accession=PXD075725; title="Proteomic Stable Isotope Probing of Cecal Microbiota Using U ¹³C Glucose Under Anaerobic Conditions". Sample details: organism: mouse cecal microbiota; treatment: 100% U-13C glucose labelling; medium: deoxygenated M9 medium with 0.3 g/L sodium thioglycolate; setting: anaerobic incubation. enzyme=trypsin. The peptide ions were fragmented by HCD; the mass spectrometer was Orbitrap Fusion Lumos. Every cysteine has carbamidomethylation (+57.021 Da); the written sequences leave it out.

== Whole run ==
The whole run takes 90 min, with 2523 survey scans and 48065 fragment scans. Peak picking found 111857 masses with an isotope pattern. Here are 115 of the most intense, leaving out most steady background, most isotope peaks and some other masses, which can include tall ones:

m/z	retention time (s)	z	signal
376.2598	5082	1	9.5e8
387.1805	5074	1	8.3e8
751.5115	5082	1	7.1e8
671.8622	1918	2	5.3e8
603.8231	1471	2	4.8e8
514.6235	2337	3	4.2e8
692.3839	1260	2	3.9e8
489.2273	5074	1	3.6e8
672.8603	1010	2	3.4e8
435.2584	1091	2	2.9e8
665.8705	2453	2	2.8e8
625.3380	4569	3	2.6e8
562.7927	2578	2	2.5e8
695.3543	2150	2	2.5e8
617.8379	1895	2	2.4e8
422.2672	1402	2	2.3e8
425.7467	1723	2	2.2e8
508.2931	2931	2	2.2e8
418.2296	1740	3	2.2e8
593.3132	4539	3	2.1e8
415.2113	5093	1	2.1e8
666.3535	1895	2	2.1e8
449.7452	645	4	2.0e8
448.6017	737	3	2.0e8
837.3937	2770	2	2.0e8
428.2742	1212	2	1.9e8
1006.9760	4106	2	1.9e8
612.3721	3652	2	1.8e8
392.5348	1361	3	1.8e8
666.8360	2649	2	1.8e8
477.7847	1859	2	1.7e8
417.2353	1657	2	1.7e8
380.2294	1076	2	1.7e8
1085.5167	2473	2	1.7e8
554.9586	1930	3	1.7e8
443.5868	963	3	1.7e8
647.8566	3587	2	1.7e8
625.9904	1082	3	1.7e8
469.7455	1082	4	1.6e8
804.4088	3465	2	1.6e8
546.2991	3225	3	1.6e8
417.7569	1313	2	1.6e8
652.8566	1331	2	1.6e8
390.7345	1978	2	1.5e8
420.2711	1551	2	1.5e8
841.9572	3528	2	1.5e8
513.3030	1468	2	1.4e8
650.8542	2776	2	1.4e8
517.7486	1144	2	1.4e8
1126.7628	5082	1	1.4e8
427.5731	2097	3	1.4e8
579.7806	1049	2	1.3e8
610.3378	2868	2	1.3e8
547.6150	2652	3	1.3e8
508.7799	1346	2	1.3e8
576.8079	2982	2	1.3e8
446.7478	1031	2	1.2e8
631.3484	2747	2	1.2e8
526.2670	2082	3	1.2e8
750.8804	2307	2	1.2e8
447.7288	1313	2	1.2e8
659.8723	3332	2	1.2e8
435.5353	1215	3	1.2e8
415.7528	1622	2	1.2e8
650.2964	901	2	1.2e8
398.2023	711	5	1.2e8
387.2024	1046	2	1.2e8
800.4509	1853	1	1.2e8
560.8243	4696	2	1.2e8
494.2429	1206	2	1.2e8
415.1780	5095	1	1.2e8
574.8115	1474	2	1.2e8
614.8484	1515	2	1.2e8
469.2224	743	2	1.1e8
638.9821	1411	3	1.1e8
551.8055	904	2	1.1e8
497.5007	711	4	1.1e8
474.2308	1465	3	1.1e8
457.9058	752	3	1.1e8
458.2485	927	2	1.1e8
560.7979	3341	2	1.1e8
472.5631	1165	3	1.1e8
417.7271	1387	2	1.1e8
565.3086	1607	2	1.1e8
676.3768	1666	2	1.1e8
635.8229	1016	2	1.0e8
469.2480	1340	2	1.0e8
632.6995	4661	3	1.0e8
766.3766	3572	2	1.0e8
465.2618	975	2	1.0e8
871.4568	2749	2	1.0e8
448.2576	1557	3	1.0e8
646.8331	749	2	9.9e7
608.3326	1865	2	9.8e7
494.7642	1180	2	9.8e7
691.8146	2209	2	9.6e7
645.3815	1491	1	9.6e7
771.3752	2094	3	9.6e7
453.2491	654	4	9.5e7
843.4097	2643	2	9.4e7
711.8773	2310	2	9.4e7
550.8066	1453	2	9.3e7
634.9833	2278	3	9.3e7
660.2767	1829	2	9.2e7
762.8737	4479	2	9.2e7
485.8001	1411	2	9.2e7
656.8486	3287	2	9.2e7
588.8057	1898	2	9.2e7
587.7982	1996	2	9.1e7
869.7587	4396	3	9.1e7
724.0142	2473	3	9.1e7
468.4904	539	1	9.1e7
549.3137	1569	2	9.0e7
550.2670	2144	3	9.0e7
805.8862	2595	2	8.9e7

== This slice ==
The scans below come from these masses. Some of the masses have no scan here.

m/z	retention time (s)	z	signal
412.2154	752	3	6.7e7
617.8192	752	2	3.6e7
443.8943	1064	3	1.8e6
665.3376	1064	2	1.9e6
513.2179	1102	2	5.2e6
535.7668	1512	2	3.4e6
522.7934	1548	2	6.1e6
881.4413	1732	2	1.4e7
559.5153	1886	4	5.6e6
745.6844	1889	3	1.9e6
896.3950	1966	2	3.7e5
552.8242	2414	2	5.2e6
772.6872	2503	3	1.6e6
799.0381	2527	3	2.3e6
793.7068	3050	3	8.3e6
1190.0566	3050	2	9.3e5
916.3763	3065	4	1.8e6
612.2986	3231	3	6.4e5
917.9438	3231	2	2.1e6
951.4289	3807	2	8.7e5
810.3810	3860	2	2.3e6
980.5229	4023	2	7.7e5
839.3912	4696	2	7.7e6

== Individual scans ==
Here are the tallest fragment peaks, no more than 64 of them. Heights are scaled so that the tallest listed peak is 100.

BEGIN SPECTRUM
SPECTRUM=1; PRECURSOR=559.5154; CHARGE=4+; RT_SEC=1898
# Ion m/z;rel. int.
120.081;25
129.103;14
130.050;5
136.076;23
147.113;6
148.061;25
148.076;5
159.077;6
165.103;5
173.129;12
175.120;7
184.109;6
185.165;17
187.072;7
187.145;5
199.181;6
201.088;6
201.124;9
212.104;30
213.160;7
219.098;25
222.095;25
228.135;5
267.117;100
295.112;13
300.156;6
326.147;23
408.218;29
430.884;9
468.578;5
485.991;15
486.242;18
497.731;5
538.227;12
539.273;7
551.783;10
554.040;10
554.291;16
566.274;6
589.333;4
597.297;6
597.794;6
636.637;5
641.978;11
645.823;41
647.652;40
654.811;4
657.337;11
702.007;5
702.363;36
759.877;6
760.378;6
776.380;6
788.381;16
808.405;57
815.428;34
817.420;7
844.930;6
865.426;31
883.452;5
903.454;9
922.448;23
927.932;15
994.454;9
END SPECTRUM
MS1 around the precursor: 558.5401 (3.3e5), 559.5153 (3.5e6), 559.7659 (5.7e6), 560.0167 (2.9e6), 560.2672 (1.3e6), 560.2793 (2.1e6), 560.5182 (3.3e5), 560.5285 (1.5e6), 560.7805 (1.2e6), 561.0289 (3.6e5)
Peak identities: 120.081 -> Imm-F, 136.076 -> Imm-Y, 175.120 -> y1, 184.109 -> int PN-CO, 212.104 -> int PN, 267.117 -> a2, 295.112 -> b2, 326.147 -> int PNN, 430.884 -> y10+++, 468.578 -> y11+++, 485.991 -> y16++++, 486.242 -> y16++++ M+1, 538.227 -> int PNNPD, 539.273 -> y13+++, 597.297 -> y9++, 597.794 -> y9++ M+1, 645.823 -> y10++, 647.652 -> y16+++, 657.337 -> y5, 702.007 -> y17+++, 702.363 -> y11++, 759.877 -> y12++, 760.378 -> y12++ M+1, 808.405 -> y13++, 865.426 -> y14++, 922.448 -> y15++
Possible identities:
1. MYPNNPDLPHRQDFAYTR (very strong, 99%)

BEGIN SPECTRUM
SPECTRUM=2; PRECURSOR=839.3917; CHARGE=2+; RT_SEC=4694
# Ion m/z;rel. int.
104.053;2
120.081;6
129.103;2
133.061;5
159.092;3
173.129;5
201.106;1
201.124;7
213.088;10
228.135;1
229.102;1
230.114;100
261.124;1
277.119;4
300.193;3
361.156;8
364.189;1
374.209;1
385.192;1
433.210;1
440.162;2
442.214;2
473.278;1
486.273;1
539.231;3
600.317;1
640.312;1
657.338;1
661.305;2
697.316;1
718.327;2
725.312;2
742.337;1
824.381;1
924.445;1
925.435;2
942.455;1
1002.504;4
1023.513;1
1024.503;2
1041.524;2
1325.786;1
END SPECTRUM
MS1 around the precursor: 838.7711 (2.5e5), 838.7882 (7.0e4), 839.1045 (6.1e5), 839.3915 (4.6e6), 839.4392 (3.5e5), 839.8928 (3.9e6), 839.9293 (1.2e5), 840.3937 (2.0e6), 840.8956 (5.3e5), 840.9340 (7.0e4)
Peak identities: 104.053 -> Imm-M, 120.081 -> Imm-F, 133.061 -> y1, 159.092 -> Imm-W, 173.129 -> a2, 201.106 -> int PM-CO, 201.124 -> b2, 213.088 -> y2-NH3, 229.102 -> int PM, 230.114 -> y2, 277.119 -> int FE, 300.193 -> b3, 361.156 -> y3, 385.192 -> int PMGV, 433.210 -> int GVFE, 486.273 -> b4, 600.317 -> b5, 640.312 -> b6-NH3, 657.338 -> b6, 661.305 -> int PMGVFE, 718.327 -> y6-H2O, 924.445 -> b9-H2O, 925.435 -> b9-NH3, 942.455 -> b9, 1023.513 -> b10-H2O, 1024.503 -> b10-NH3, 1041.524 -> b10
Possible identities:
1. TVVWNGPMGVFEMPN (very strong, 99%)

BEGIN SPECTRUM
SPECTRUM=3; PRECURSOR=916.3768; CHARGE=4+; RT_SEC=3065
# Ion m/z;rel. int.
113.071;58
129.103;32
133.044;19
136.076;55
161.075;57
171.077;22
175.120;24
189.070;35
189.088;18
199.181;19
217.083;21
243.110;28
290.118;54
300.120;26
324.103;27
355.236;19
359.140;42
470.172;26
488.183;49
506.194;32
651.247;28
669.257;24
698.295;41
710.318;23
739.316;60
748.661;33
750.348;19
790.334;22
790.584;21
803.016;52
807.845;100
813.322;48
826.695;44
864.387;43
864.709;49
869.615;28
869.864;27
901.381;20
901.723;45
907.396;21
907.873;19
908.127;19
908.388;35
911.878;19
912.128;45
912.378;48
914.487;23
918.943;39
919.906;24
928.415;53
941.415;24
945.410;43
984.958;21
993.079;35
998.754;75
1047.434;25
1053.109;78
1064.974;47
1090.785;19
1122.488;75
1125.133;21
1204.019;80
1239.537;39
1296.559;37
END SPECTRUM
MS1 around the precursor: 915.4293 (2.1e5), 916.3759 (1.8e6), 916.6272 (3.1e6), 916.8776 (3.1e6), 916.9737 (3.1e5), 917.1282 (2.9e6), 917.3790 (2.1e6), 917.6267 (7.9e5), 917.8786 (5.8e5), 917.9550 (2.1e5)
Peak identities: 133.044 -> Imm-C(cam), 136.076 -> Imm-Y, 161.075 -> a2, 171.077 -> int TS-H2O, 175.120 -> y1, 189.070 -> b2, 189.088 -> int TS, 217.083 -> int SE, 243.110 -> int NQ, 290.118 -> b3, 324.103 -> int YC, 355.236 -> int IQI, 359.140 -> b4-H2O, 488.183 -> b5-H2O, 506.194 -> b5, 651.247 -> b6-H2O, 669.257 -> b6, 698.295 -> y5, 710.318 -> y18+++, 739.316 -> y13++, 748.661 -> y19+++, 803.016 -> y20+++, 807.845 -> y14++, 813.322 -> y6, 826.695 -> y21+++, 864.387 -> y15++, 864.709 -> y22+++, 907.396 -> y23+++, 911.878 -> precursor-H2O++++, 912.128 -> precursor-NH3++++, 912.378 -> precursor-NH3++++ M+1, 919.906 -> y16-NH3++, 928.415 -> y16++, 941.415 -> y7, 945.410 -> y24+++, 984.958 -> y17++, 998.754 -> y25+++, 1053.109 -> y26+++, 1064.974 -> y18++, 1122.488 -> y19++, 1125.133 -> y28+++, 1204.019 -> y20++, 1239.537 -> y21++, 1296.559 -> y22++
Possible identities:
1. GMTSEYCNQNAYDCIQIHGGSGFMKDYACER (very strong, 99%)

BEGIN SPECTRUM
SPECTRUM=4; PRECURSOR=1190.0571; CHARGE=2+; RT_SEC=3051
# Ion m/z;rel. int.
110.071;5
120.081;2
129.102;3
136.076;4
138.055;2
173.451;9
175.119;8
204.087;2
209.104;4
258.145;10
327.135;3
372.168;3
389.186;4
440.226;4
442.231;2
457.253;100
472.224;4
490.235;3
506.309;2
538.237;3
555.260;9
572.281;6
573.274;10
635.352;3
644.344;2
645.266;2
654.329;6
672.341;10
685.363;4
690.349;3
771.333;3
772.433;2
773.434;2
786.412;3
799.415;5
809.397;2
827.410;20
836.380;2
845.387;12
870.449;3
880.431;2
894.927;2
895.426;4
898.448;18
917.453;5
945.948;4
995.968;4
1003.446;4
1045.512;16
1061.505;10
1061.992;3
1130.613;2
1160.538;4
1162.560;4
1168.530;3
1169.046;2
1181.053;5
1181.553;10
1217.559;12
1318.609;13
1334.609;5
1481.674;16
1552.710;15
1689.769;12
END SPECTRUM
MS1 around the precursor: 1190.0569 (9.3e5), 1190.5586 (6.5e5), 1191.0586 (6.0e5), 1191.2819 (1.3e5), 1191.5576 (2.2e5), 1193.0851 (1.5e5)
Peak identities: 110.071 -> Imm-H, 136.076 -> Imm-Y, 175.119 -> y1, 209.104 -> int HA, 258.145 -> b3, 372.168 -> int HAY, 389.186 -> b4, 440.226 -> y4-NH3, 457.253 -> y4, 472.224 -> b5-H2O, 490.235 -> b5, 572.281 -> y5, 573.274 -> b6-H2O, 672.341 -> b7-H2O, 685.363 -> y6, 690.349 -> b7, 786.412 -> y7, 799.415 -> a8, 809.397 -> b8-H2O, 827.410 -> b8, 836.380 -> y15-H2O++, 845.387 -> y15++, 870.449 -> a9, 880.431 -> b9-H2O, 894.927 -> y16++, 895.426 -> b17-H2O++, 898.448 -> b9, 917.453 -> y8, 995.968 -> y18++, 1045.512 -> y9, 1061.505 -> b10, 1160.538 -> y10, 1162.560 -> b11, 1181.053 -> precursor-H2O++, 1181.553 -> precursor-NH3++, 1217.559 -> y11, 1318.609 -> y12, 1334.609 -> b13, 1481.674 -> y13, 1552.710 -> y14, 1689.769 -> y15
Possible identities:
1. SGIMTTVHAYTGDQMTLDGPQR (very strong, 99%)

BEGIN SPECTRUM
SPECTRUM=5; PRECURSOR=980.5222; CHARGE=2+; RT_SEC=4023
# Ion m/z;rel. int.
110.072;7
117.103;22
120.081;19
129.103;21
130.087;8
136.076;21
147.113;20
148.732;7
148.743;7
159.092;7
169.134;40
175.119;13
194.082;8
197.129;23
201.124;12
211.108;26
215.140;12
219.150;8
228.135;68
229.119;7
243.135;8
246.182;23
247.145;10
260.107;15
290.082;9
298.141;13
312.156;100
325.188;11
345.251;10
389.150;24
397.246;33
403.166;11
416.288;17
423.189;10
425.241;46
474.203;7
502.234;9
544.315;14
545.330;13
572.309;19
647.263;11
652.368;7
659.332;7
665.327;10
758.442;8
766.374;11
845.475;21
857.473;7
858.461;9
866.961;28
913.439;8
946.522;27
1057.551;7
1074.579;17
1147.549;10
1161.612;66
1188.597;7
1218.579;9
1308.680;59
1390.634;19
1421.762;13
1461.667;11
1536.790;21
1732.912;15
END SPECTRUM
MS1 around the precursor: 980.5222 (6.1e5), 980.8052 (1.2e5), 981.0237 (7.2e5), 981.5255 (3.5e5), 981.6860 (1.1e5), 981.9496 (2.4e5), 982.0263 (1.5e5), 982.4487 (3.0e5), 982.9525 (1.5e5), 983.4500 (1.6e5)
Peak identities: 120.081 -> Imm-F, 129.103 -> y1-H2O, 130.087 -> y1-NH3, 147.113 -> y1, 169.134 -> int PV-CO, 197.129 -> int PV, 201.124 -> int DI-CO, 211.108 -> b2-NH3, 228.135 -> b2, 229.119 -> int DI, 246.182 -> y2, 312.156 -> int PVD, 325.188 -> b3, 345.251 -> y3, 416.288 -> y4, 425.241 -> int PVDI, 545.330 -> y5, 572.309 -> y11-H2O++, 652.368 -> b6, 758.442 -> y7, 845.475 -> y8, 866.961 -> y16++, 946.522 -> y9, 1057.551 -> y10-NH3, 1074.579 -> y10, 1161.612 -> y11, 1308.680 -> y12, 1421.762 -> y13, 1536.790 -> y14, 1732.912 -> y16
Possible identities:
1. VQPVDIFSQTSNVEAVVK (very strong, 99%)

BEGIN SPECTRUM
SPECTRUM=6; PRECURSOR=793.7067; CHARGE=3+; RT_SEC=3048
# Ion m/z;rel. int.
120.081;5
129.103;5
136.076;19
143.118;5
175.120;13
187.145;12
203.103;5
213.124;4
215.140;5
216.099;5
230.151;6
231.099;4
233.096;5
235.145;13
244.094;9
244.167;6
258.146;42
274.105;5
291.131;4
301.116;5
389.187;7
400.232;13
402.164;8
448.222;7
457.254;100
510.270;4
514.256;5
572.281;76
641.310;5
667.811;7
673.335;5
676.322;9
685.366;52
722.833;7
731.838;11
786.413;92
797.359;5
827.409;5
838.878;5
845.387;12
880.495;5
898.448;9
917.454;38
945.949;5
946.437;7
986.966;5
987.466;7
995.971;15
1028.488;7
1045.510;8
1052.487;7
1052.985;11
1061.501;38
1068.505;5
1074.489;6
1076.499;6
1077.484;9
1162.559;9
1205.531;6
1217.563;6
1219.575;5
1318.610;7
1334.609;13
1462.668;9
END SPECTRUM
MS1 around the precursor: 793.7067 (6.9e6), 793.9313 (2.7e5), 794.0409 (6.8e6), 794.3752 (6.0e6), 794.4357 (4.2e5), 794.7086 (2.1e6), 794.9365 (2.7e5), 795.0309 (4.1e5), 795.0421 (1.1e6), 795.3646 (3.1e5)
The same neutral mass as scan 4, at another charge and at about the same time. Shared peaks include scan 4's y6, y7, y8, y9, y11, y12, y15++ and y18++.
Peak identities: 136.076 -> Imm-Y, 175.120 -> y1, 187.145 -> int TL-CO, 203.103 -> int TT, 215.140 -> int TL, 216.099 -> int DQ-CO, 230.151 -> a3, 233.096 -> int MT, 244.094 -> int DQ, 258.146 -> b3, 274.105 -> int TGD, 301.116 -> int GDQ, 389.187 -> b4, 400.232 -> y3, 402.164 -> int TGDQ, 457.254 -> y4, 514.256 -> y9-H2O++, 572.281 -> y5, 667.811 -> b13++, 685.366 -> y6, 722.833 -> b14-H2O++, 731.838 -> b14++, 786.413 -> y7, 797.359 -> b15++, 827.409 -> b8, 838.878 -> b16-H2O++, 845.387 -> y15++, 898.448 -> b9, 917.454 -> y8, 986.966 -> y18-H2O++, 987.466 -> y18-NH3++, 995.971 -> y18++, 1028.488 -> y9-NH3, 1045.510 -> y9, 1052.487 -> y19-H2O++, 1052.985 -> y19-NH3++, 1162.559 -> b11, 1217.563 -> y11, 1219.575 -> b12, 1318.610 -> y12, 1334.609 -> b13, 1462.668 -> b14
Possible identities:
1. SGIMTTVHAYTGDQMTLDGPQR (very strong, 99%)

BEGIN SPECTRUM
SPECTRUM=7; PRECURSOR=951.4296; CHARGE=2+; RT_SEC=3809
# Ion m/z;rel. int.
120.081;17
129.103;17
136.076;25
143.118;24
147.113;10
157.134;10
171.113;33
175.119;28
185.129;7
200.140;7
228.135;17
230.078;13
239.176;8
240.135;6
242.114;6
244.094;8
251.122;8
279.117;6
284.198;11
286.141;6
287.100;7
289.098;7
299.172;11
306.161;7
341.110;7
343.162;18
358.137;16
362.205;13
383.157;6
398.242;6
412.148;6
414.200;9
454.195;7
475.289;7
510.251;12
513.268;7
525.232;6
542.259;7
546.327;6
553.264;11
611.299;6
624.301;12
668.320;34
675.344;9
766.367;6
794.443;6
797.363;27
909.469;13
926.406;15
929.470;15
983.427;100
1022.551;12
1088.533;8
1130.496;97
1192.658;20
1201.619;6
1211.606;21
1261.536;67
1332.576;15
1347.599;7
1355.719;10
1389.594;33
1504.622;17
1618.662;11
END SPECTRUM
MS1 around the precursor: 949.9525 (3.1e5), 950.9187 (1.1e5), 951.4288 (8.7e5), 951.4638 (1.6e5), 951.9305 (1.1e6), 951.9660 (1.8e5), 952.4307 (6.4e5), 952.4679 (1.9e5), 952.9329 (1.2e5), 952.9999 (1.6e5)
Peak identities: 120.081 -> Imm-F, 143.118 -> a2, 157.134 -> int AL-CO, 171.113 -> b2, 175.119 -> y1, 185.129 -> int AL, 200.140 -> int LN-CO, 228.135 -> int LN, 230.078 -> int ND, 244.094 -> int DGA, 251.122 -> int MF-CO, 279.117 -> int MF, 284.198 -> b3, 287.100 -> int NDG, 299.172 -> int ALN, 306.161 -> y2, 343.162 -> int LND, 358.137 -> int NDGA, 398.242 -> b4, 414.200 -> int ALND, 510.251 -> y4, 513.268 -> b5, 553.264 -> b6-NH3, 611.299 -> y5, 624.301 -> b7-NH3, 668.320 -> y6, 797.363 -> y7, 926.406 -> y8, 983.427 -> y9, 1130.496 -> y10, 1261.536 -> y11, 1332.576 -> y12, 1389.594 -> y13, 1504.622 -> y14, 1618.662 -> y15
Possible identities:
1. VALNDGAMFGEEGTGFMR (very strong, 99%)
Likely co-fragmented peptide: GTTCQYGLIDTFALSQK/2 at m/z 951.97, with 147.113 -> y1, 362.205 -> y3, 475.289 -> y4, 546.327 -> y5, 794.443 -> y7, 909.469 -> y8, 1022.551 -> y9, 1192.658 -> y11, 1355.719 -> y12

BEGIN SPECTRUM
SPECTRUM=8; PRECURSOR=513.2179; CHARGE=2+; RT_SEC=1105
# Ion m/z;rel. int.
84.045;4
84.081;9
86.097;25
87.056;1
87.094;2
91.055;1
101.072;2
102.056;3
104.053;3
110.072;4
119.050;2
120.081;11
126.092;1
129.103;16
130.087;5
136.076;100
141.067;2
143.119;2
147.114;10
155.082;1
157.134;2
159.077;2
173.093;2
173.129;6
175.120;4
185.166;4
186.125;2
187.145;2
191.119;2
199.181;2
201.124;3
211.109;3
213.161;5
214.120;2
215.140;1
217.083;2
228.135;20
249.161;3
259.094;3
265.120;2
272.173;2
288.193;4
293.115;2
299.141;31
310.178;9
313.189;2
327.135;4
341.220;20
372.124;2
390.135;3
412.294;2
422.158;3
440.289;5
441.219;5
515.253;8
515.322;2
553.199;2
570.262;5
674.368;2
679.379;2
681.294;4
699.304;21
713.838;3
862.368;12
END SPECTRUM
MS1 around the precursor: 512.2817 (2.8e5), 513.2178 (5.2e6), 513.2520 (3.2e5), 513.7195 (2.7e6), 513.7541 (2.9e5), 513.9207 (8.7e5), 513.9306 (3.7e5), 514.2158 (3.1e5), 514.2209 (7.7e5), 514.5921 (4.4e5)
Peak identities: 84.045 -> Imm-E-H2O, 84.081 -> Imm-K-NH3, 102.056 -> Imm-E, 104.053 -> Imm-M, 129.103 -> y1-H2O, 130.087 -> y1-NH3, 136.076 -> Imm-Y, 147.114 -> y1, 259.094 -> int EE, 265.120 -> int YE-CO, 293.115 -> int YE, 299.141 -> a2, 310.178 -> y2, 327.135 -> b2, 372.124 -> int EEM-H2O, 390.135 -> int EEM, 422.158 -> int YEE, 441.219 -> y3, 553.199 -> int YEEM, 570.262 -> y4, 681.294 -> y5-H2O, 699.304 -> y5, 862.368 -> y6
Possible identities:
1. YYEEMYK (very strong, 99%)

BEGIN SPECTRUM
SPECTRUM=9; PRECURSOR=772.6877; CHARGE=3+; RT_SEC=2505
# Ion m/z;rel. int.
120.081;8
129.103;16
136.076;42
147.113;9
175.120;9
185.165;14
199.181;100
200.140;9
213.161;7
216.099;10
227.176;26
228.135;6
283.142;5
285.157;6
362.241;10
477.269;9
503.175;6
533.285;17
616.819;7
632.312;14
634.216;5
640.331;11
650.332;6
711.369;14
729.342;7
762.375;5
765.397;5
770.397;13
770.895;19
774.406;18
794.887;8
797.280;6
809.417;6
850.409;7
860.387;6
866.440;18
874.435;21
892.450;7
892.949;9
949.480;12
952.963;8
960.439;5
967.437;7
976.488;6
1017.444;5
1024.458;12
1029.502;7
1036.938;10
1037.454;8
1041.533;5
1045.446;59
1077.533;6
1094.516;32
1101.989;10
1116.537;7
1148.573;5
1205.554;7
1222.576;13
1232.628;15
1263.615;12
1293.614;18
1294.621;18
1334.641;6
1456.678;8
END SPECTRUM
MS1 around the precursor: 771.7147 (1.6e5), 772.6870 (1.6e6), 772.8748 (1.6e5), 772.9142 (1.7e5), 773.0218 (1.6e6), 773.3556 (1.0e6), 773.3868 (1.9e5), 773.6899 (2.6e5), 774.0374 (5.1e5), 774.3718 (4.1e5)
Peak identities: 129.103 -> y1-H2O, 136.076 -> Imm-Y, 147.113 -> y1, 199.181 -> a2, 216.099 -> int NT, 227.176 -> b2, 362.241 -> y3, 477.269 -> y4, 640.331 -> y5, 711.369 -> y6, 729.342 -> b7, 860.387 -> b8, 874.435 -> y7, 1036.938 -> y18-NH3++, 1045.446 -> y18++, 1094.516 -> y9, 1101.989 -> y19++, 1205.554 -> y10-NH3, 1222.576 -> y10, 1293.614 -> y11, 1294.621 -> y11 M+1, 1456.678 -> y12
Possible identities:
1. IIGDNTDMYAQGYYAYDSKK (very strong, 99%)

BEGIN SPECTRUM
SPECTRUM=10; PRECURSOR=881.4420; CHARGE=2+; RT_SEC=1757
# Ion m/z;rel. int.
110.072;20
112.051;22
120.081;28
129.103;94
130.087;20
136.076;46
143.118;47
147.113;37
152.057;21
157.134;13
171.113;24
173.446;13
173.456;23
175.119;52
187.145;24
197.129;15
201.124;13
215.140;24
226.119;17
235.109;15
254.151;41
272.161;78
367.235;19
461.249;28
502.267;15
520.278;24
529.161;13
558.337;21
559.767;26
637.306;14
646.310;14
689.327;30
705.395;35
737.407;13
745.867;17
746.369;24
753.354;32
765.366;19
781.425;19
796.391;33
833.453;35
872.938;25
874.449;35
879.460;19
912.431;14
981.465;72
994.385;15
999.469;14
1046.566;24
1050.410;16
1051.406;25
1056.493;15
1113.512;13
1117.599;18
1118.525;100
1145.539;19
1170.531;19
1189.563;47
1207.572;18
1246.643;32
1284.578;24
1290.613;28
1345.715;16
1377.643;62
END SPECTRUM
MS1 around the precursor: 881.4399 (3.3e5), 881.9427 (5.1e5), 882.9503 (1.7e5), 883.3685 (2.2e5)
Peak identities: 110.072 -> Imm-H, 120.081 -> Imm-F, 129.103 -> y1-H2O, 130.087 -> y1-NH3, 136.076 -> Imm-Y, 147.113 -> y1, 705.395 -> y6, 833.453 -> y8, 1046.566 -> y10, 1117.599 -> y11, 1246.643 -> y12, 1345.715 -> y13
Possible identities:
1. EFHVEANVGAPQVAYK as its M+3 isotope (moderate, 70%)
2. something unlisted (very weak, 30%)

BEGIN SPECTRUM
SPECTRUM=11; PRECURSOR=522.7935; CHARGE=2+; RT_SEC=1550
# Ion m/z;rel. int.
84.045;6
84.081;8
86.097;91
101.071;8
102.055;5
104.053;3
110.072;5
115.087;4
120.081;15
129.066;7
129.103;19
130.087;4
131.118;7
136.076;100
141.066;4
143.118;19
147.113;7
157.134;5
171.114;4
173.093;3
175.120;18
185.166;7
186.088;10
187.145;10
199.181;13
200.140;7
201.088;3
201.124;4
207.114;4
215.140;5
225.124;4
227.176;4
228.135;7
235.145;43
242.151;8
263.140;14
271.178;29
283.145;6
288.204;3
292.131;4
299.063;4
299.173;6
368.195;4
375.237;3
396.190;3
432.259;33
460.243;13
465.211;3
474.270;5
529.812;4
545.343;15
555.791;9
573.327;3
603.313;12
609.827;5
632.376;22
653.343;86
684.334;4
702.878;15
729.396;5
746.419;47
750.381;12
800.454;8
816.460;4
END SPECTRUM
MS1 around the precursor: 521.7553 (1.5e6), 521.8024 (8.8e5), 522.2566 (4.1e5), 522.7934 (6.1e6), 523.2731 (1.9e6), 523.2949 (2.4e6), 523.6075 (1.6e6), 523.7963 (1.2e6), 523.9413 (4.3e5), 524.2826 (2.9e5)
Peak identities: 86.097 -> Imm-L/I, 101.071 -> a2, 129.066 -> b2, 175.120 -> y1, 186.088 -> b3, 228.135 -> int GGI, 271.178 -> y2-NH3, 288.204 -> y2, 299.173 -> b4, 375.237 -> y3, 396.190 -> b5-NH3, 432.259 -> y4, 545.343 -> y5, 632.376 -> y6, 729.396 -> y7-NH3, 746.419 -> y7
Possible identities:
1. AGGINSIGSLR (very strong, 99%)

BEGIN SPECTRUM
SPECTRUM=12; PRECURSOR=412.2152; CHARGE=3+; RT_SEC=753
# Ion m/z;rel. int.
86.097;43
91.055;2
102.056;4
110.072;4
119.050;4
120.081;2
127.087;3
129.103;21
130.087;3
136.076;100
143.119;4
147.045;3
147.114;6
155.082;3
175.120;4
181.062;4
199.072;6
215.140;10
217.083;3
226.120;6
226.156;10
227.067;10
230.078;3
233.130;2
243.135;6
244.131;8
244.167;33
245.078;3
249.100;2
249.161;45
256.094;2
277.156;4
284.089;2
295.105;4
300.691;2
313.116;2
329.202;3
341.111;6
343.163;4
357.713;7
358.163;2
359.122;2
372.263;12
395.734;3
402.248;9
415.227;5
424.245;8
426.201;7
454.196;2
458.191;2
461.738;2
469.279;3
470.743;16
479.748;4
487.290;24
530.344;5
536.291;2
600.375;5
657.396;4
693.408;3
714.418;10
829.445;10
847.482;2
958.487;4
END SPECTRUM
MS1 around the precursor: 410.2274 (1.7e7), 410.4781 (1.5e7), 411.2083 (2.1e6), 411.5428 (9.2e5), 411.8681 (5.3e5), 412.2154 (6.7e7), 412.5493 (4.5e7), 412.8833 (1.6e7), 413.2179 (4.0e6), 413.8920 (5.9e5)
Peak identities: 86.097 -> Imm-L/I, 102.056 -> Imm-E, 129.103 -> y1-H2O, 130.087 -> y1-NH3, 136.076 -> Imm-Y, 147.114 -> y1, 215.140 -> int IE-CO, 217.083 -> int ED-CO, 226.156 -> y2-H2O, 227.067 -> int ED-H2O, 230.078 -> int DGG, 243.135 -> int IE, 244.131 -> int DK, 244.167 -> y2, 245.078 -> int ED, 249.161 -> a2, 277.156 -> b2, 300.691 -> y5++, 329.202 -> y6++, 343.163 -> int DGGI, 357.713 -> y7++, 358.163 -> int IED, 359.122 -> int EDGG, 372.263 -> y3, 415.227 -> y8++, 469.279 -> y4-H2O, 470.743 -> y9-H2O++, 479.748 -> y9++, 487.290 -> y4, 536.291 -> y10++, 600.375 -> y5, 657.396 -> y6, 714.418 -> y7, 829.445 -> y8, 958.487 -> y9
Possible identities:
1. YIEDGGIDKPK (very strong, 99%)

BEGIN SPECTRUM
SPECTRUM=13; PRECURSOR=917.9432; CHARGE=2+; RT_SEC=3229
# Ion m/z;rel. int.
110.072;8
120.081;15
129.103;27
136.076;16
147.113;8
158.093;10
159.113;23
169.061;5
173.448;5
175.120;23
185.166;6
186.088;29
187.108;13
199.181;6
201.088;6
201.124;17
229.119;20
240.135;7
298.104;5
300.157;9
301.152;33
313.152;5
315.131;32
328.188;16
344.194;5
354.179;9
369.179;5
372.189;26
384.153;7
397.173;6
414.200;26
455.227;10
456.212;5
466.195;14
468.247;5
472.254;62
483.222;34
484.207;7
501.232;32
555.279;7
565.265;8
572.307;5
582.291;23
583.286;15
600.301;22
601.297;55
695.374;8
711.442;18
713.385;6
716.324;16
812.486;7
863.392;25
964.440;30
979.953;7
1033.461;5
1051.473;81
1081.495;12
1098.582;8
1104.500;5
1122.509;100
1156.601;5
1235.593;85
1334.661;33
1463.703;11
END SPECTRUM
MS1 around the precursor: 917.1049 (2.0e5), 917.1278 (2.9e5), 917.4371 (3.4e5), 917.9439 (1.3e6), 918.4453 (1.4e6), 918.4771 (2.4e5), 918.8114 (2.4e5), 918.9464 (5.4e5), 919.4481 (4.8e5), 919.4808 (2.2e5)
Peak identities: 120.081 -> Imm-F, 158.093 -> y1-NH3, 159.113 -> a2, 175.120 -> y1, 186.088 -> int NA, 187.108 -> b2, 201.088 -> int AE, 201.124 -> int EV-CO, 229.119 -> int EV, 300.157 -> int AEV, 301.152 -> b3, 315.131 -> int NAE, 344.194 -> a4, 354.179 -> b4-H2O, 372.189 -> b4, 414.200 -> int VNAE, 455.227 -> y4-NH3, 472.254 -> y4, 483.222 -> b5-H2O, 484.207 -> b5-NH3, 501.232 -> b5, 572.307 -> a6, 582.291 -> b6-H2O, 583.286 -> y5-H2O, 600.301 -> b6, 601.297 -> y5, 695.374 -> b7-H2O, 713.385 -> b7, 716.324 -> y6, 863.392 -> y7, 964.440 -> y8, 1033.461 -> y9-H2O, 1051.473 -> y9, 1104.500 -> y10-H2O, 1122.509 -> y10, 1235.593 -> y11, 1334.661 -> y12, 1463.703 -> y13
Possible identities:
1. SVNAEVIASTFDEPAER (very strong, 99%)
Likely co-fragmented peptide: IIKPMASASQEPLASMGNDTPPAVLSK/3 at m/z 918.48, with 147.113 -> y1, 711.442 -> y7, 812.486 -> y8, 1098.582 -> y11, 1156.601 -> b11

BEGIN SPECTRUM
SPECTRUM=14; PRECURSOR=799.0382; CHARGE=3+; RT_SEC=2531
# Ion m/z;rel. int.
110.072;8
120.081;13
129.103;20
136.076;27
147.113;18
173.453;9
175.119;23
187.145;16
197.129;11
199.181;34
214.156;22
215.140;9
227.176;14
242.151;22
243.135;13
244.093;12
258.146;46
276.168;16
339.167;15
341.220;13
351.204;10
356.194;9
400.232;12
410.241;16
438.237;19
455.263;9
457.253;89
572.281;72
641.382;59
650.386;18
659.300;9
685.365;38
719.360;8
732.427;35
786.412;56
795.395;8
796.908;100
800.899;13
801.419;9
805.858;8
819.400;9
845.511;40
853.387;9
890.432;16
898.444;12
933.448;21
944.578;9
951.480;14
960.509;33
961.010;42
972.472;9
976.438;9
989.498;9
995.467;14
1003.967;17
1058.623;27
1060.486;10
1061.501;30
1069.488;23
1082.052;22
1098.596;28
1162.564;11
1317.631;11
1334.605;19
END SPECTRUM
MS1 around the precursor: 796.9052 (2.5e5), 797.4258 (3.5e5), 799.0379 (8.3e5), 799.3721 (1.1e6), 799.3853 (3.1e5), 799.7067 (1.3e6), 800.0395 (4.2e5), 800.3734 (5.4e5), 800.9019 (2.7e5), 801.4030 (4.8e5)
Against scan 4, the neutral mass is about 15.99 Da heavier. Shared peaks include that scan's b9, b11, b13, y1, y4, y5, y6 and y7. Shifted by that mass, divided by the ion's charge: that scan's y8 to 933.448, y15++ to 853.387, y18++ to 1003.967.
Peak identities: 110.072 -> Imm-H, 136.076 -> Imm-Y, 175.119 -> y1, 258.146 -> b3, 400.232 -> y3, 457.253 -> y4, 572.281 -> y5, 685.365 -> y6, 786.412 -> y7, 853.387 -> y15++, 898.444 -> b9, 933.448 -> y8, 1003.967 -> y18++, 1060.486 -> y19-H2O++, 1069.488 -> y19++, 1162.564 -> b11, 1334.605 -> b13
Possible identities:
1. SGIMTTVHAYTGDQM(ox)TLDGPQR (very strong, 99%)

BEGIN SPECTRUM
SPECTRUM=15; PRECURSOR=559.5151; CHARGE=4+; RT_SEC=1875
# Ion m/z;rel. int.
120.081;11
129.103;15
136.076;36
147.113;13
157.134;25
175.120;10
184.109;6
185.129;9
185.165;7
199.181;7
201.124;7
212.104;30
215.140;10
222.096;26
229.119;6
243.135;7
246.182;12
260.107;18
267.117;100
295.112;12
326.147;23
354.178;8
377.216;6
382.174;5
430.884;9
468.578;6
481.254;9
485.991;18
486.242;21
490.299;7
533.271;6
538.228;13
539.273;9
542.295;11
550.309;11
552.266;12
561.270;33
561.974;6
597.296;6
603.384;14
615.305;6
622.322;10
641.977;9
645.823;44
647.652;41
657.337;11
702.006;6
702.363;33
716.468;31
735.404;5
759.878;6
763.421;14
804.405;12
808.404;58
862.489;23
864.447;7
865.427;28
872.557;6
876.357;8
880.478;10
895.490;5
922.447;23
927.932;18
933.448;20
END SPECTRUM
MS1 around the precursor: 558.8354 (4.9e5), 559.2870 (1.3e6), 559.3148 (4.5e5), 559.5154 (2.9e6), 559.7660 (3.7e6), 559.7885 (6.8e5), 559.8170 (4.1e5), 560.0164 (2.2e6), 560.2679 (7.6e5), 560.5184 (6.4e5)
The same precursor as scan 1 and at about the same time. The peaks in common include scan 1's y12++, y13++, y13+++, y14++, y15++, y16+++, y16++++ and y17+++.
Peak identities: 120.081 -> Imm-F, 136.076 -> Imm-Y, 175.120 -> y1, 184.109 -> int PN-CO, 201.124 -> int DL-CO, 212.104 -> int PN, 229.119 -> int DL, 267.117 -> a2, 295.112 -> b2, 326.147 -> int PNN, 430.884 -> y10+++, 468.578 -> y11+++, 485.991 -> y16++++, 486.242 -> y16++++ M+1, 538.228 -> int PNNPD, 539.273 -> y13+++, 597.296 -> y9++, 615.305 -> y15+++, 645.823 -> y10++, 647.652 -> y16+++, 657.337 -> y5, 702.006 -> y17+++, 702.363 -> y11++, 759.878 -> y12++, 808.404 -> y13++, 865.427 -> y14++, 922.447 -> y15++
Possible identities:
1. MYPNNPDLPHRQDFAYTR (very strong, 99%)

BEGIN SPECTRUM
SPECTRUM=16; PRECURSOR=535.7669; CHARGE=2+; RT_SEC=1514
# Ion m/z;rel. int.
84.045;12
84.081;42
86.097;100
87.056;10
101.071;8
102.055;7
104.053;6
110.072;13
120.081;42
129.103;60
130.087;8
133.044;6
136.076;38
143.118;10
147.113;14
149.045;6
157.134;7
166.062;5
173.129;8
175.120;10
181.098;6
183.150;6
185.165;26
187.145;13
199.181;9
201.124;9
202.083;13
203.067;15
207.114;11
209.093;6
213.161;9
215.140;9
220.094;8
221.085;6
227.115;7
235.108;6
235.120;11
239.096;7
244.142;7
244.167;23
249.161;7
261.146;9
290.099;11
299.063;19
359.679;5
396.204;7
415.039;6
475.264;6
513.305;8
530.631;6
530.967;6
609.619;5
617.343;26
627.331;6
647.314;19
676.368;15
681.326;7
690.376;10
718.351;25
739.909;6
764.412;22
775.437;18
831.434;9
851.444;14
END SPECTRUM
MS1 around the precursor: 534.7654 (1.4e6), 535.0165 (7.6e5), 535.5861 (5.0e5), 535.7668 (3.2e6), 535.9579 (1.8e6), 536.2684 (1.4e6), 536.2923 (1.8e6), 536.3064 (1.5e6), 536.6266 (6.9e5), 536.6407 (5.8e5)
Peak identities: 86.097 -> Imm-L/I, 87.056 -> Imm-N, 120.081 -> Imm-F, 136.076 -> Imm-Y, 202.083 -> y2-H2O, 203.067 -> y2-NH3, 220.094 -> y2, 227.115 -> b2-NH3, 244.142 -> b2, 290.099 -> y3-NH3, 617.343 -> b5, 764.412 -> b6, 851.444 -> b7
Possible identities:
1. SRPYLFSNS (strong, 95%)

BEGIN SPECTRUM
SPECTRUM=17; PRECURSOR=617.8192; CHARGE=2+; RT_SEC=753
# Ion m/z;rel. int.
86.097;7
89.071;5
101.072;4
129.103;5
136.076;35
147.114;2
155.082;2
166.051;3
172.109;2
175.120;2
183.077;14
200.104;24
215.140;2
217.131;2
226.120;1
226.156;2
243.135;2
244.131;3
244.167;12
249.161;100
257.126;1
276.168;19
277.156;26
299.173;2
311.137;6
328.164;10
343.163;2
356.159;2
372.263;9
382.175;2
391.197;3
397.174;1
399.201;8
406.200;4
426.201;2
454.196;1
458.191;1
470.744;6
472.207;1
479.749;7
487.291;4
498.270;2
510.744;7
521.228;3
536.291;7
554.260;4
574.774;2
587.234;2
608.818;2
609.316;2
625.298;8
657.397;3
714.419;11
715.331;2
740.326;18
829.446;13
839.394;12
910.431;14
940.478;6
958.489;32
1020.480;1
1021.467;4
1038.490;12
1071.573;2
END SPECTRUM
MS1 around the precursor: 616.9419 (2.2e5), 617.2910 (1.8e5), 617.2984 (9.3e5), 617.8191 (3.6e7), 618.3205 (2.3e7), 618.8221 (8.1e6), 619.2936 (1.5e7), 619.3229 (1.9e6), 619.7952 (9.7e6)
The same neutral mass as scan 12, at another charge and at about the same time. Shared peaks include scan 12's y3, y4, y6, y7, y8, y9, y9++ and y10++.
Peak identities: 86.097 -> Imm-L/I, 129.103 -> y1-H2O, 136.076 -> Imm-Y, 147.114 -> y1, 215.140 -> int IE-CO, 226.156 -> y2-H2O, 243.135 -> int IE, 244.131 -> int DK, 244.167 -> y2, 249.161 -> a2, 277.156 -> b2, 343.163 -> int DGGI, 372.263 -> y3, 406.200 -> b3, 470.744 -> y9-H2O++, 479.749 -> y9++, 487.291 -> y4, 521.228 -> b4, 536.291 -> y10++, 608.818 -> precursor-H2O++, 609.316 -> precursor-H2O++ M+1, 657.397 -> y6, 714.419 -> y7, 829.446 -> y8, 940.478 -> y9-H2O, 958.489 -> y9, 1071.573 -> y10
Possible identities:
1. YIEDGGIDKPK (very strong, 99%)

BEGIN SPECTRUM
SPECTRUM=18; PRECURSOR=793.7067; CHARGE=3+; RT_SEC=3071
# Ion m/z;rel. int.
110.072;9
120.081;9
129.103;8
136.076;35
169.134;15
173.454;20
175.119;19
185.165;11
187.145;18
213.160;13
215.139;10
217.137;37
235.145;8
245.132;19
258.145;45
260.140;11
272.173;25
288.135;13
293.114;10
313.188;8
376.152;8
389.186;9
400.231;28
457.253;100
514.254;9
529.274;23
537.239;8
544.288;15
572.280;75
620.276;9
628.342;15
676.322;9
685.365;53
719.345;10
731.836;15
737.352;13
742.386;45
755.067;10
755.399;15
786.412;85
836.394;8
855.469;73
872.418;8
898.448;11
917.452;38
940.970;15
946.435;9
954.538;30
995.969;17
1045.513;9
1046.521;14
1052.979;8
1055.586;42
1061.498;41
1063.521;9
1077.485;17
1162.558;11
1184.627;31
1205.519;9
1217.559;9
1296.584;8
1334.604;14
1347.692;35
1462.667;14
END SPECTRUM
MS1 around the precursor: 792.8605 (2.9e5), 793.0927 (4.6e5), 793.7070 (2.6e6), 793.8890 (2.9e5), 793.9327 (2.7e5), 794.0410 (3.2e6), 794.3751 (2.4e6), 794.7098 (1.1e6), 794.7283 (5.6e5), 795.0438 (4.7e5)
Same precursor as scan 6 and at about the same time. Recurring here: that scan's y4, y5, y6, y7, y8, y9, y11 and y18++.
Peak identities: 110.072 -> Imm-H, 136.076 -> Imm-Y, 175.119 -> y1, 187.145 -> int TL-CO, 215.139 -> int TL, 217.137 -> int IM-CO, 245.132 -> int IM, 258.145 -> b3, 389.186 -> b4, 400.231 -> y3, 457.253 -> y4, 514.254 -> y9-H2O++, 572.280 -> y5, 685.365 -> y6, 731.836 -> b14++, 786.412 -> y7, 898.448 -> b9, 917.452 -> y8, 995.969 -> y18++, 1045.513 -> y9, 1052.979 -> y19-NH3++, 1162.558 -> b11, 1217.559 -> y11, 1334.604 -> b13, 1462.667 -> b14
Possible identities:
1. SGIMTTVHAYTGDQMTLDGPQR (very strong, 99%)

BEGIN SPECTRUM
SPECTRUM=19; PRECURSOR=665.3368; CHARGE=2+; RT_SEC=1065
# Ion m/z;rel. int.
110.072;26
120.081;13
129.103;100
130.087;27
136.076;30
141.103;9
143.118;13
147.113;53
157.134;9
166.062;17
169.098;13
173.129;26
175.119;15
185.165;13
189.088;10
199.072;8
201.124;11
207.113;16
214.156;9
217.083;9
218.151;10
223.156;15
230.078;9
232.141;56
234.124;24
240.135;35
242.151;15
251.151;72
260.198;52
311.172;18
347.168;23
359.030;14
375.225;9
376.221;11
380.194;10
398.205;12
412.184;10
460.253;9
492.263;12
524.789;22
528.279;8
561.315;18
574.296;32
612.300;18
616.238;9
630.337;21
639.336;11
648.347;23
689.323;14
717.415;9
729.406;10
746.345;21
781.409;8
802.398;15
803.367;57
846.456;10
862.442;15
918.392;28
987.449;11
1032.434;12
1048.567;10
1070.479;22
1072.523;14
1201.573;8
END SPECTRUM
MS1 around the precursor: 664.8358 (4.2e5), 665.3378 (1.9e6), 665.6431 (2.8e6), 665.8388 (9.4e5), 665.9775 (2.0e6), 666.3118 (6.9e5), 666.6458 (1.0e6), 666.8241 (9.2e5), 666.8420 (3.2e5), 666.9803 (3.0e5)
Peak identities: 129.103 -> y1-H2O, 130.087 -> y1-NH3, 136.076 -> Imm-Y, 147.113 -> y1, 240.135 -> b2-H2O, 260.198 -> y2, 375.225 -> y3, 412.184 -> b4-NH3, 528.279 -> b5, 639.336 -> y5, 802.398 -> y6, 1070.479 -> b9, 1072.523 -> y9, 1201.573 -> y10
Possible identities:
1. KEGNVYTYDLK (very strong, 99%)

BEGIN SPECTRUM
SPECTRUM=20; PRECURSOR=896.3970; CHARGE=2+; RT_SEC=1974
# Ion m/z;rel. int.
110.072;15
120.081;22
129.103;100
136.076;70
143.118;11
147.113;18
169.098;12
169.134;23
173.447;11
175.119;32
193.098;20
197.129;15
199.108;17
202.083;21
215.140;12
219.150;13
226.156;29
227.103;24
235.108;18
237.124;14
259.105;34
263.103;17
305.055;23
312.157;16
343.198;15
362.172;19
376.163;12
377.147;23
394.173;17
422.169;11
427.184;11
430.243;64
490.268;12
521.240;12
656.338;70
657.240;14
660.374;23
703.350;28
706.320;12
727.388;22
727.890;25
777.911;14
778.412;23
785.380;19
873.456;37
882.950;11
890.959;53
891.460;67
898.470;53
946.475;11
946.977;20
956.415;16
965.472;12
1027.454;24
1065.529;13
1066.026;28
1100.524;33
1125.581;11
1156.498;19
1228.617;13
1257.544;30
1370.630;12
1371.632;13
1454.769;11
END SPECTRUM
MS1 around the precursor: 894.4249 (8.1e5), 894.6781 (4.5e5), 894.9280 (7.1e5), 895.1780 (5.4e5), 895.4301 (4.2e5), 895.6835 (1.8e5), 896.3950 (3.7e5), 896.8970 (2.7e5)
Peak identities: 129.103 -> y1-H2O, 136.076 -> Imm-Y, 147.113 -> y1, 202.083 -> b2, 259.105 -> b3, 394.173 -> a4, 422.169 -> b4, 521.240 -> y4, 706.320 -> y6, 956.415 -> y8, 1027.454 -> y9, 1156.498 -> y10, 1257.544 -> y11, 1370.630 -> y12, 1371.632 -> y12 M+1
Possible identities:
1. SNGYLTEASYNADMQK (very strong, 99%)

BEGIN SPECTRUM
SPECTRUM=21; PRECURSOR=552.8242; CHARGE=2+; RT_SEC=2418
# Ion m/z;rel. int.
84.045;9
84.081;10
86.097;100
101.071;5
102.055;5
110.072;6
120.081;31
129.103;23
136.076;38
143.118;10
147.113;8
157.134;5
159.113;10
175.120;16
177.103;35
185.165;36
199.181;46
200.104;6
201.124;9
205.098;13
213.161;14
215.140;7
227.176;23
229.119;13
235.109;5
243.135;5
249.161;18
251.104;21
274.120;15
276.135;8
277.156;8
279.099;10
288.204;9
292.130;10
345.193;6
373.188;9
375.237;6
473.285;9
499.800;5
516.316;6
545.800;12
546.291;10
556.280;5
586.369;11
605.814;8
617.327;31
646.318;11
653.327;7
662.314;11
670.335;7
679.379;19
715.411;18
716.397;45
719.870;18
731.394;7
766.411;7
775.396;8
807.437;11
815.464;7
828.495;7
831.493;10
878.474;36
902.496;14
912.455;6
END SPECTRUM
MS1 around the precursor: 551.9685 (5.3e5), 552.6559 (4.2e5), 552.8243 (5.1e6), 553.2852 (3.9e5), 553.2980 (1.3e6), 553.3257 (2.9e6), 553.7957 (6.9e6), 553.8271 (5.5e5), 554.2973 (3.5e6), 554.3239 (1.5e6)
Peak identities: 84.045 -> Imm-E-H2O, 86.097 -> Imm-L/I, 102.055 -> Imm-E, 120.081 -> Imm-F, 175.120 -> y1, 199.181 -> a2, 227.176 -> b2, 288.204 -> y2, 617.327 -> b6, 878.474 -> y8
Possible identities:
1. LLFEGGTVIR (moderate, 70%)
2. something unlisted (very weak, 30%)
Likely co-fragmented peptide: GFSVVAEEIR/2 at m/z 553.80, with 205.098 -> b2, 292.130 -> b3, 546.291 -> y4, 716.397 -> y6, 815.464 -> y7, 902.496 -> y8

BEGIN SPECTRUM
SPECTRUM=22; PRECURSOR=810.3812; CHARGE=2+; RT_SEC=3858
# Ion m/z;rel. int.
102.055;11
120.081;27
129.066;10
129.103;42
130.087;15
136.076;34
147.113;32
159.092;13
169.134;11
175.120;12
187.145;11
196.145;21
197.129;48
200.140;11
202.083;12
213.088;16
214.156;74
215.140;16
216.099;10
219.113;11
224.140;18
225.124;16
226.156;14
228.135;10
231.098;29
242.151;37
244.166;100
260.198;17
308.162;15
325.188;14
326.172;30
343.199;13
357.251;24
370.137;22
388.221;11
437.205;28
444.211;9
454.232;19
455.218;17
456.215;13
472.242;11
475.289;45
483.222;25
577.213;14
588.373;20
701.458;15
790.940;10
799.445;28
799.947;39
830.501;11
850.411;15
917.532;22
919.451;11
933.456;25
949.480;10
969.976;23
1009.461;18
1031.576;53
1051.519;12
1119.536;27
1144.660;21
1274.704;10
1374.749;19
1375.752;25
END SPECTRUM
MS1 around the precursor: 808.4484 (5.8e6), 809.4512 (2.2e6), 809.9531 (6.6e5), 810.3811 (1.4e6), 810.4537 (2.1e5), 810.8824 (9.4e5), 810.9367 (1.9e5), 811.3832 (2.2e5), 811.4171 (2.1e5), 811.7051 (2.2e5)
Peak identities: 102.055 -> a1, 129.103 -> y1-H2O, 130.087 -> y1-NH3, 147.113 -> y1, 159.092 -> Imm-W, 226.156 -> y2-H2O, 244.166 -> y2, 357.251 -> y3, 370.137 -> b4-H2O, 483.222 -> b5-H2O, 933.456 -> y8, 1119.536 -> y9
Possible identities:
1. EGSNLWCDAMVIPK (strong, 90%)

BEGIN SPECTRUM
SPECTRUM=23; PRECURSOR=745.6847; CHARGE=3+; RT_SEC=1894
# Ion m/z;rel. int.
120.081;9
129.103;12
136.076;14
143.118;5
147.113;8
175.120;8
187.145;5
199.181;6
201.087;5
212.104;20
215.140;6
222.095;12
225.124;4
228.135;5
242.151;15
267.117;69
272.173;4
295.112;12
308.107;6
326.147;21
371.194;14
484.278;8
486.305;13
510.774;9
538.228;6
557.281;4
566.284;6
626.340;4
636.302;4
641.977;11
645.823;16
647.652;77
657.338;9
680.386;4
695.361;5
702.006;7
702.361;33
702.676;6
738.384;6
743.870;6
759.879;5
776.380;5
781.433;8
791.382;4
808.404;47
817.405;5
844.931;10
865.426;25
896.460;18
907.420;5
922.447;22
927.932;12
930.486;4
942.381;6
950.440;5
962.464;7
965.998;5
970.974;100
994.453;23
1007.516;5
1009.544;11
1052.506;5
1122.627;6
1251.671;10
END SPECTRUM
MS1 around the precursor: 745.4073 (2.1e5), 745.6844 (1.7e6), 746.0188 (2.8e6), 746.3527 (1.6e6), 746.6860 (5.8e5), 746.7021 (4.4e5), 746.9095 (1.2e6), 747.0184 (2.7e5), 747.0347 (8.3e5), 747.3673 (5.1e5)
Same neutral mass as scan 1, at another charge and at about the same time. The peaks in common include scan 1's y10++, y11++, y12++, y13++, y14++, y15++, y16+++ and y17+++.
Peak identities: 120.081 -> Imm-F, 136.076 -> Imm-Y, 175.120 -> y1, 212.104 -> int PN, 267.117 -> a2, 295.112 -> b2, 326.147 -> int PNN, 538.228 -> int PNNPD, 645.823 -> y10++, 647.652 -> y16+++, 657.338 -> y5, 702.006 -> y17+++, 702.361 -> y11++, 759.879 -> y12++, 808.404 -> y13++, 865.426 -> y14++, 922.447 -> y15++, 962.464 -> y16-NH3++, 970.974 -> y16++, 1052.506 -> y17++
Possible identities:
1. MYPNNPDLPHRQDFAYTR (very strong, 99%)

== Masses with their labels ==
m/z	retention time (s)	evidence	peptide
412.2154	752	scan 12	YIEDGGIDKPK
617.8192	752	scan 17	YIEDGGIDKPK
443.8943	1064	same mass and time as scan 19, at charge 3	KEGNVYTYDLK
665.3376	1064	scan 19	KEGNVYTYDLK
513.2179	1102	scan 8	YYEEMYK
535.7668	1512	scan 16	SRPYLFSNS
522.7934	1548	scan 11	AGGINSIGSLR
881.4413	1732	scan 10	EFHVEANVGAPQVAYK as its M+3 isotope (uncertain)
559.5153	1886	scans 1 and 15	MYPNNPDLPHRQDFAYTR
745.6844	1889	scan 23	MYPNNPDLPHRQDFAYTR
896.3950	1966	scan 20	SNGYLTEASYNADMQK
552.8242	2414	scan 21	LLFEGGTVIR (uncertain)
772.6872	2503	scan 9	IIGDNTDMYAQGYYAYDSKK
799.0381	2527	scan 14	SGIMTTVHAYTGDQM(ox)TLDGPQR
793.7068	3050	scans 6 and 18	SGIMTTVHAYTGDQMTLDGPQR
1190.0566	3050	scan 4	SGIMTTVHAYTGDQMTLDGPQR
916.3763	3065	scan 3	GMTSEYCNQNAYDCIQIHGGSGFMKDYACER
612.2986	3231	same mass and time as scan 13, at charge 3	SVNAEVIASTFDEPAER
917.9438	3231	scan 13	SVNAEVIASTFDEPAER
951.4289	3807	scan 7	VALNDGAMFGEEGTGFMR
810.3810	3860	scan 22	EGSNLWCDAMVIPK
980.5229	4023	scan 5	VQPVDIFSQTSNVEAVVK
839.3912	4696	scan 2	TVVWNGPMGVFEMPN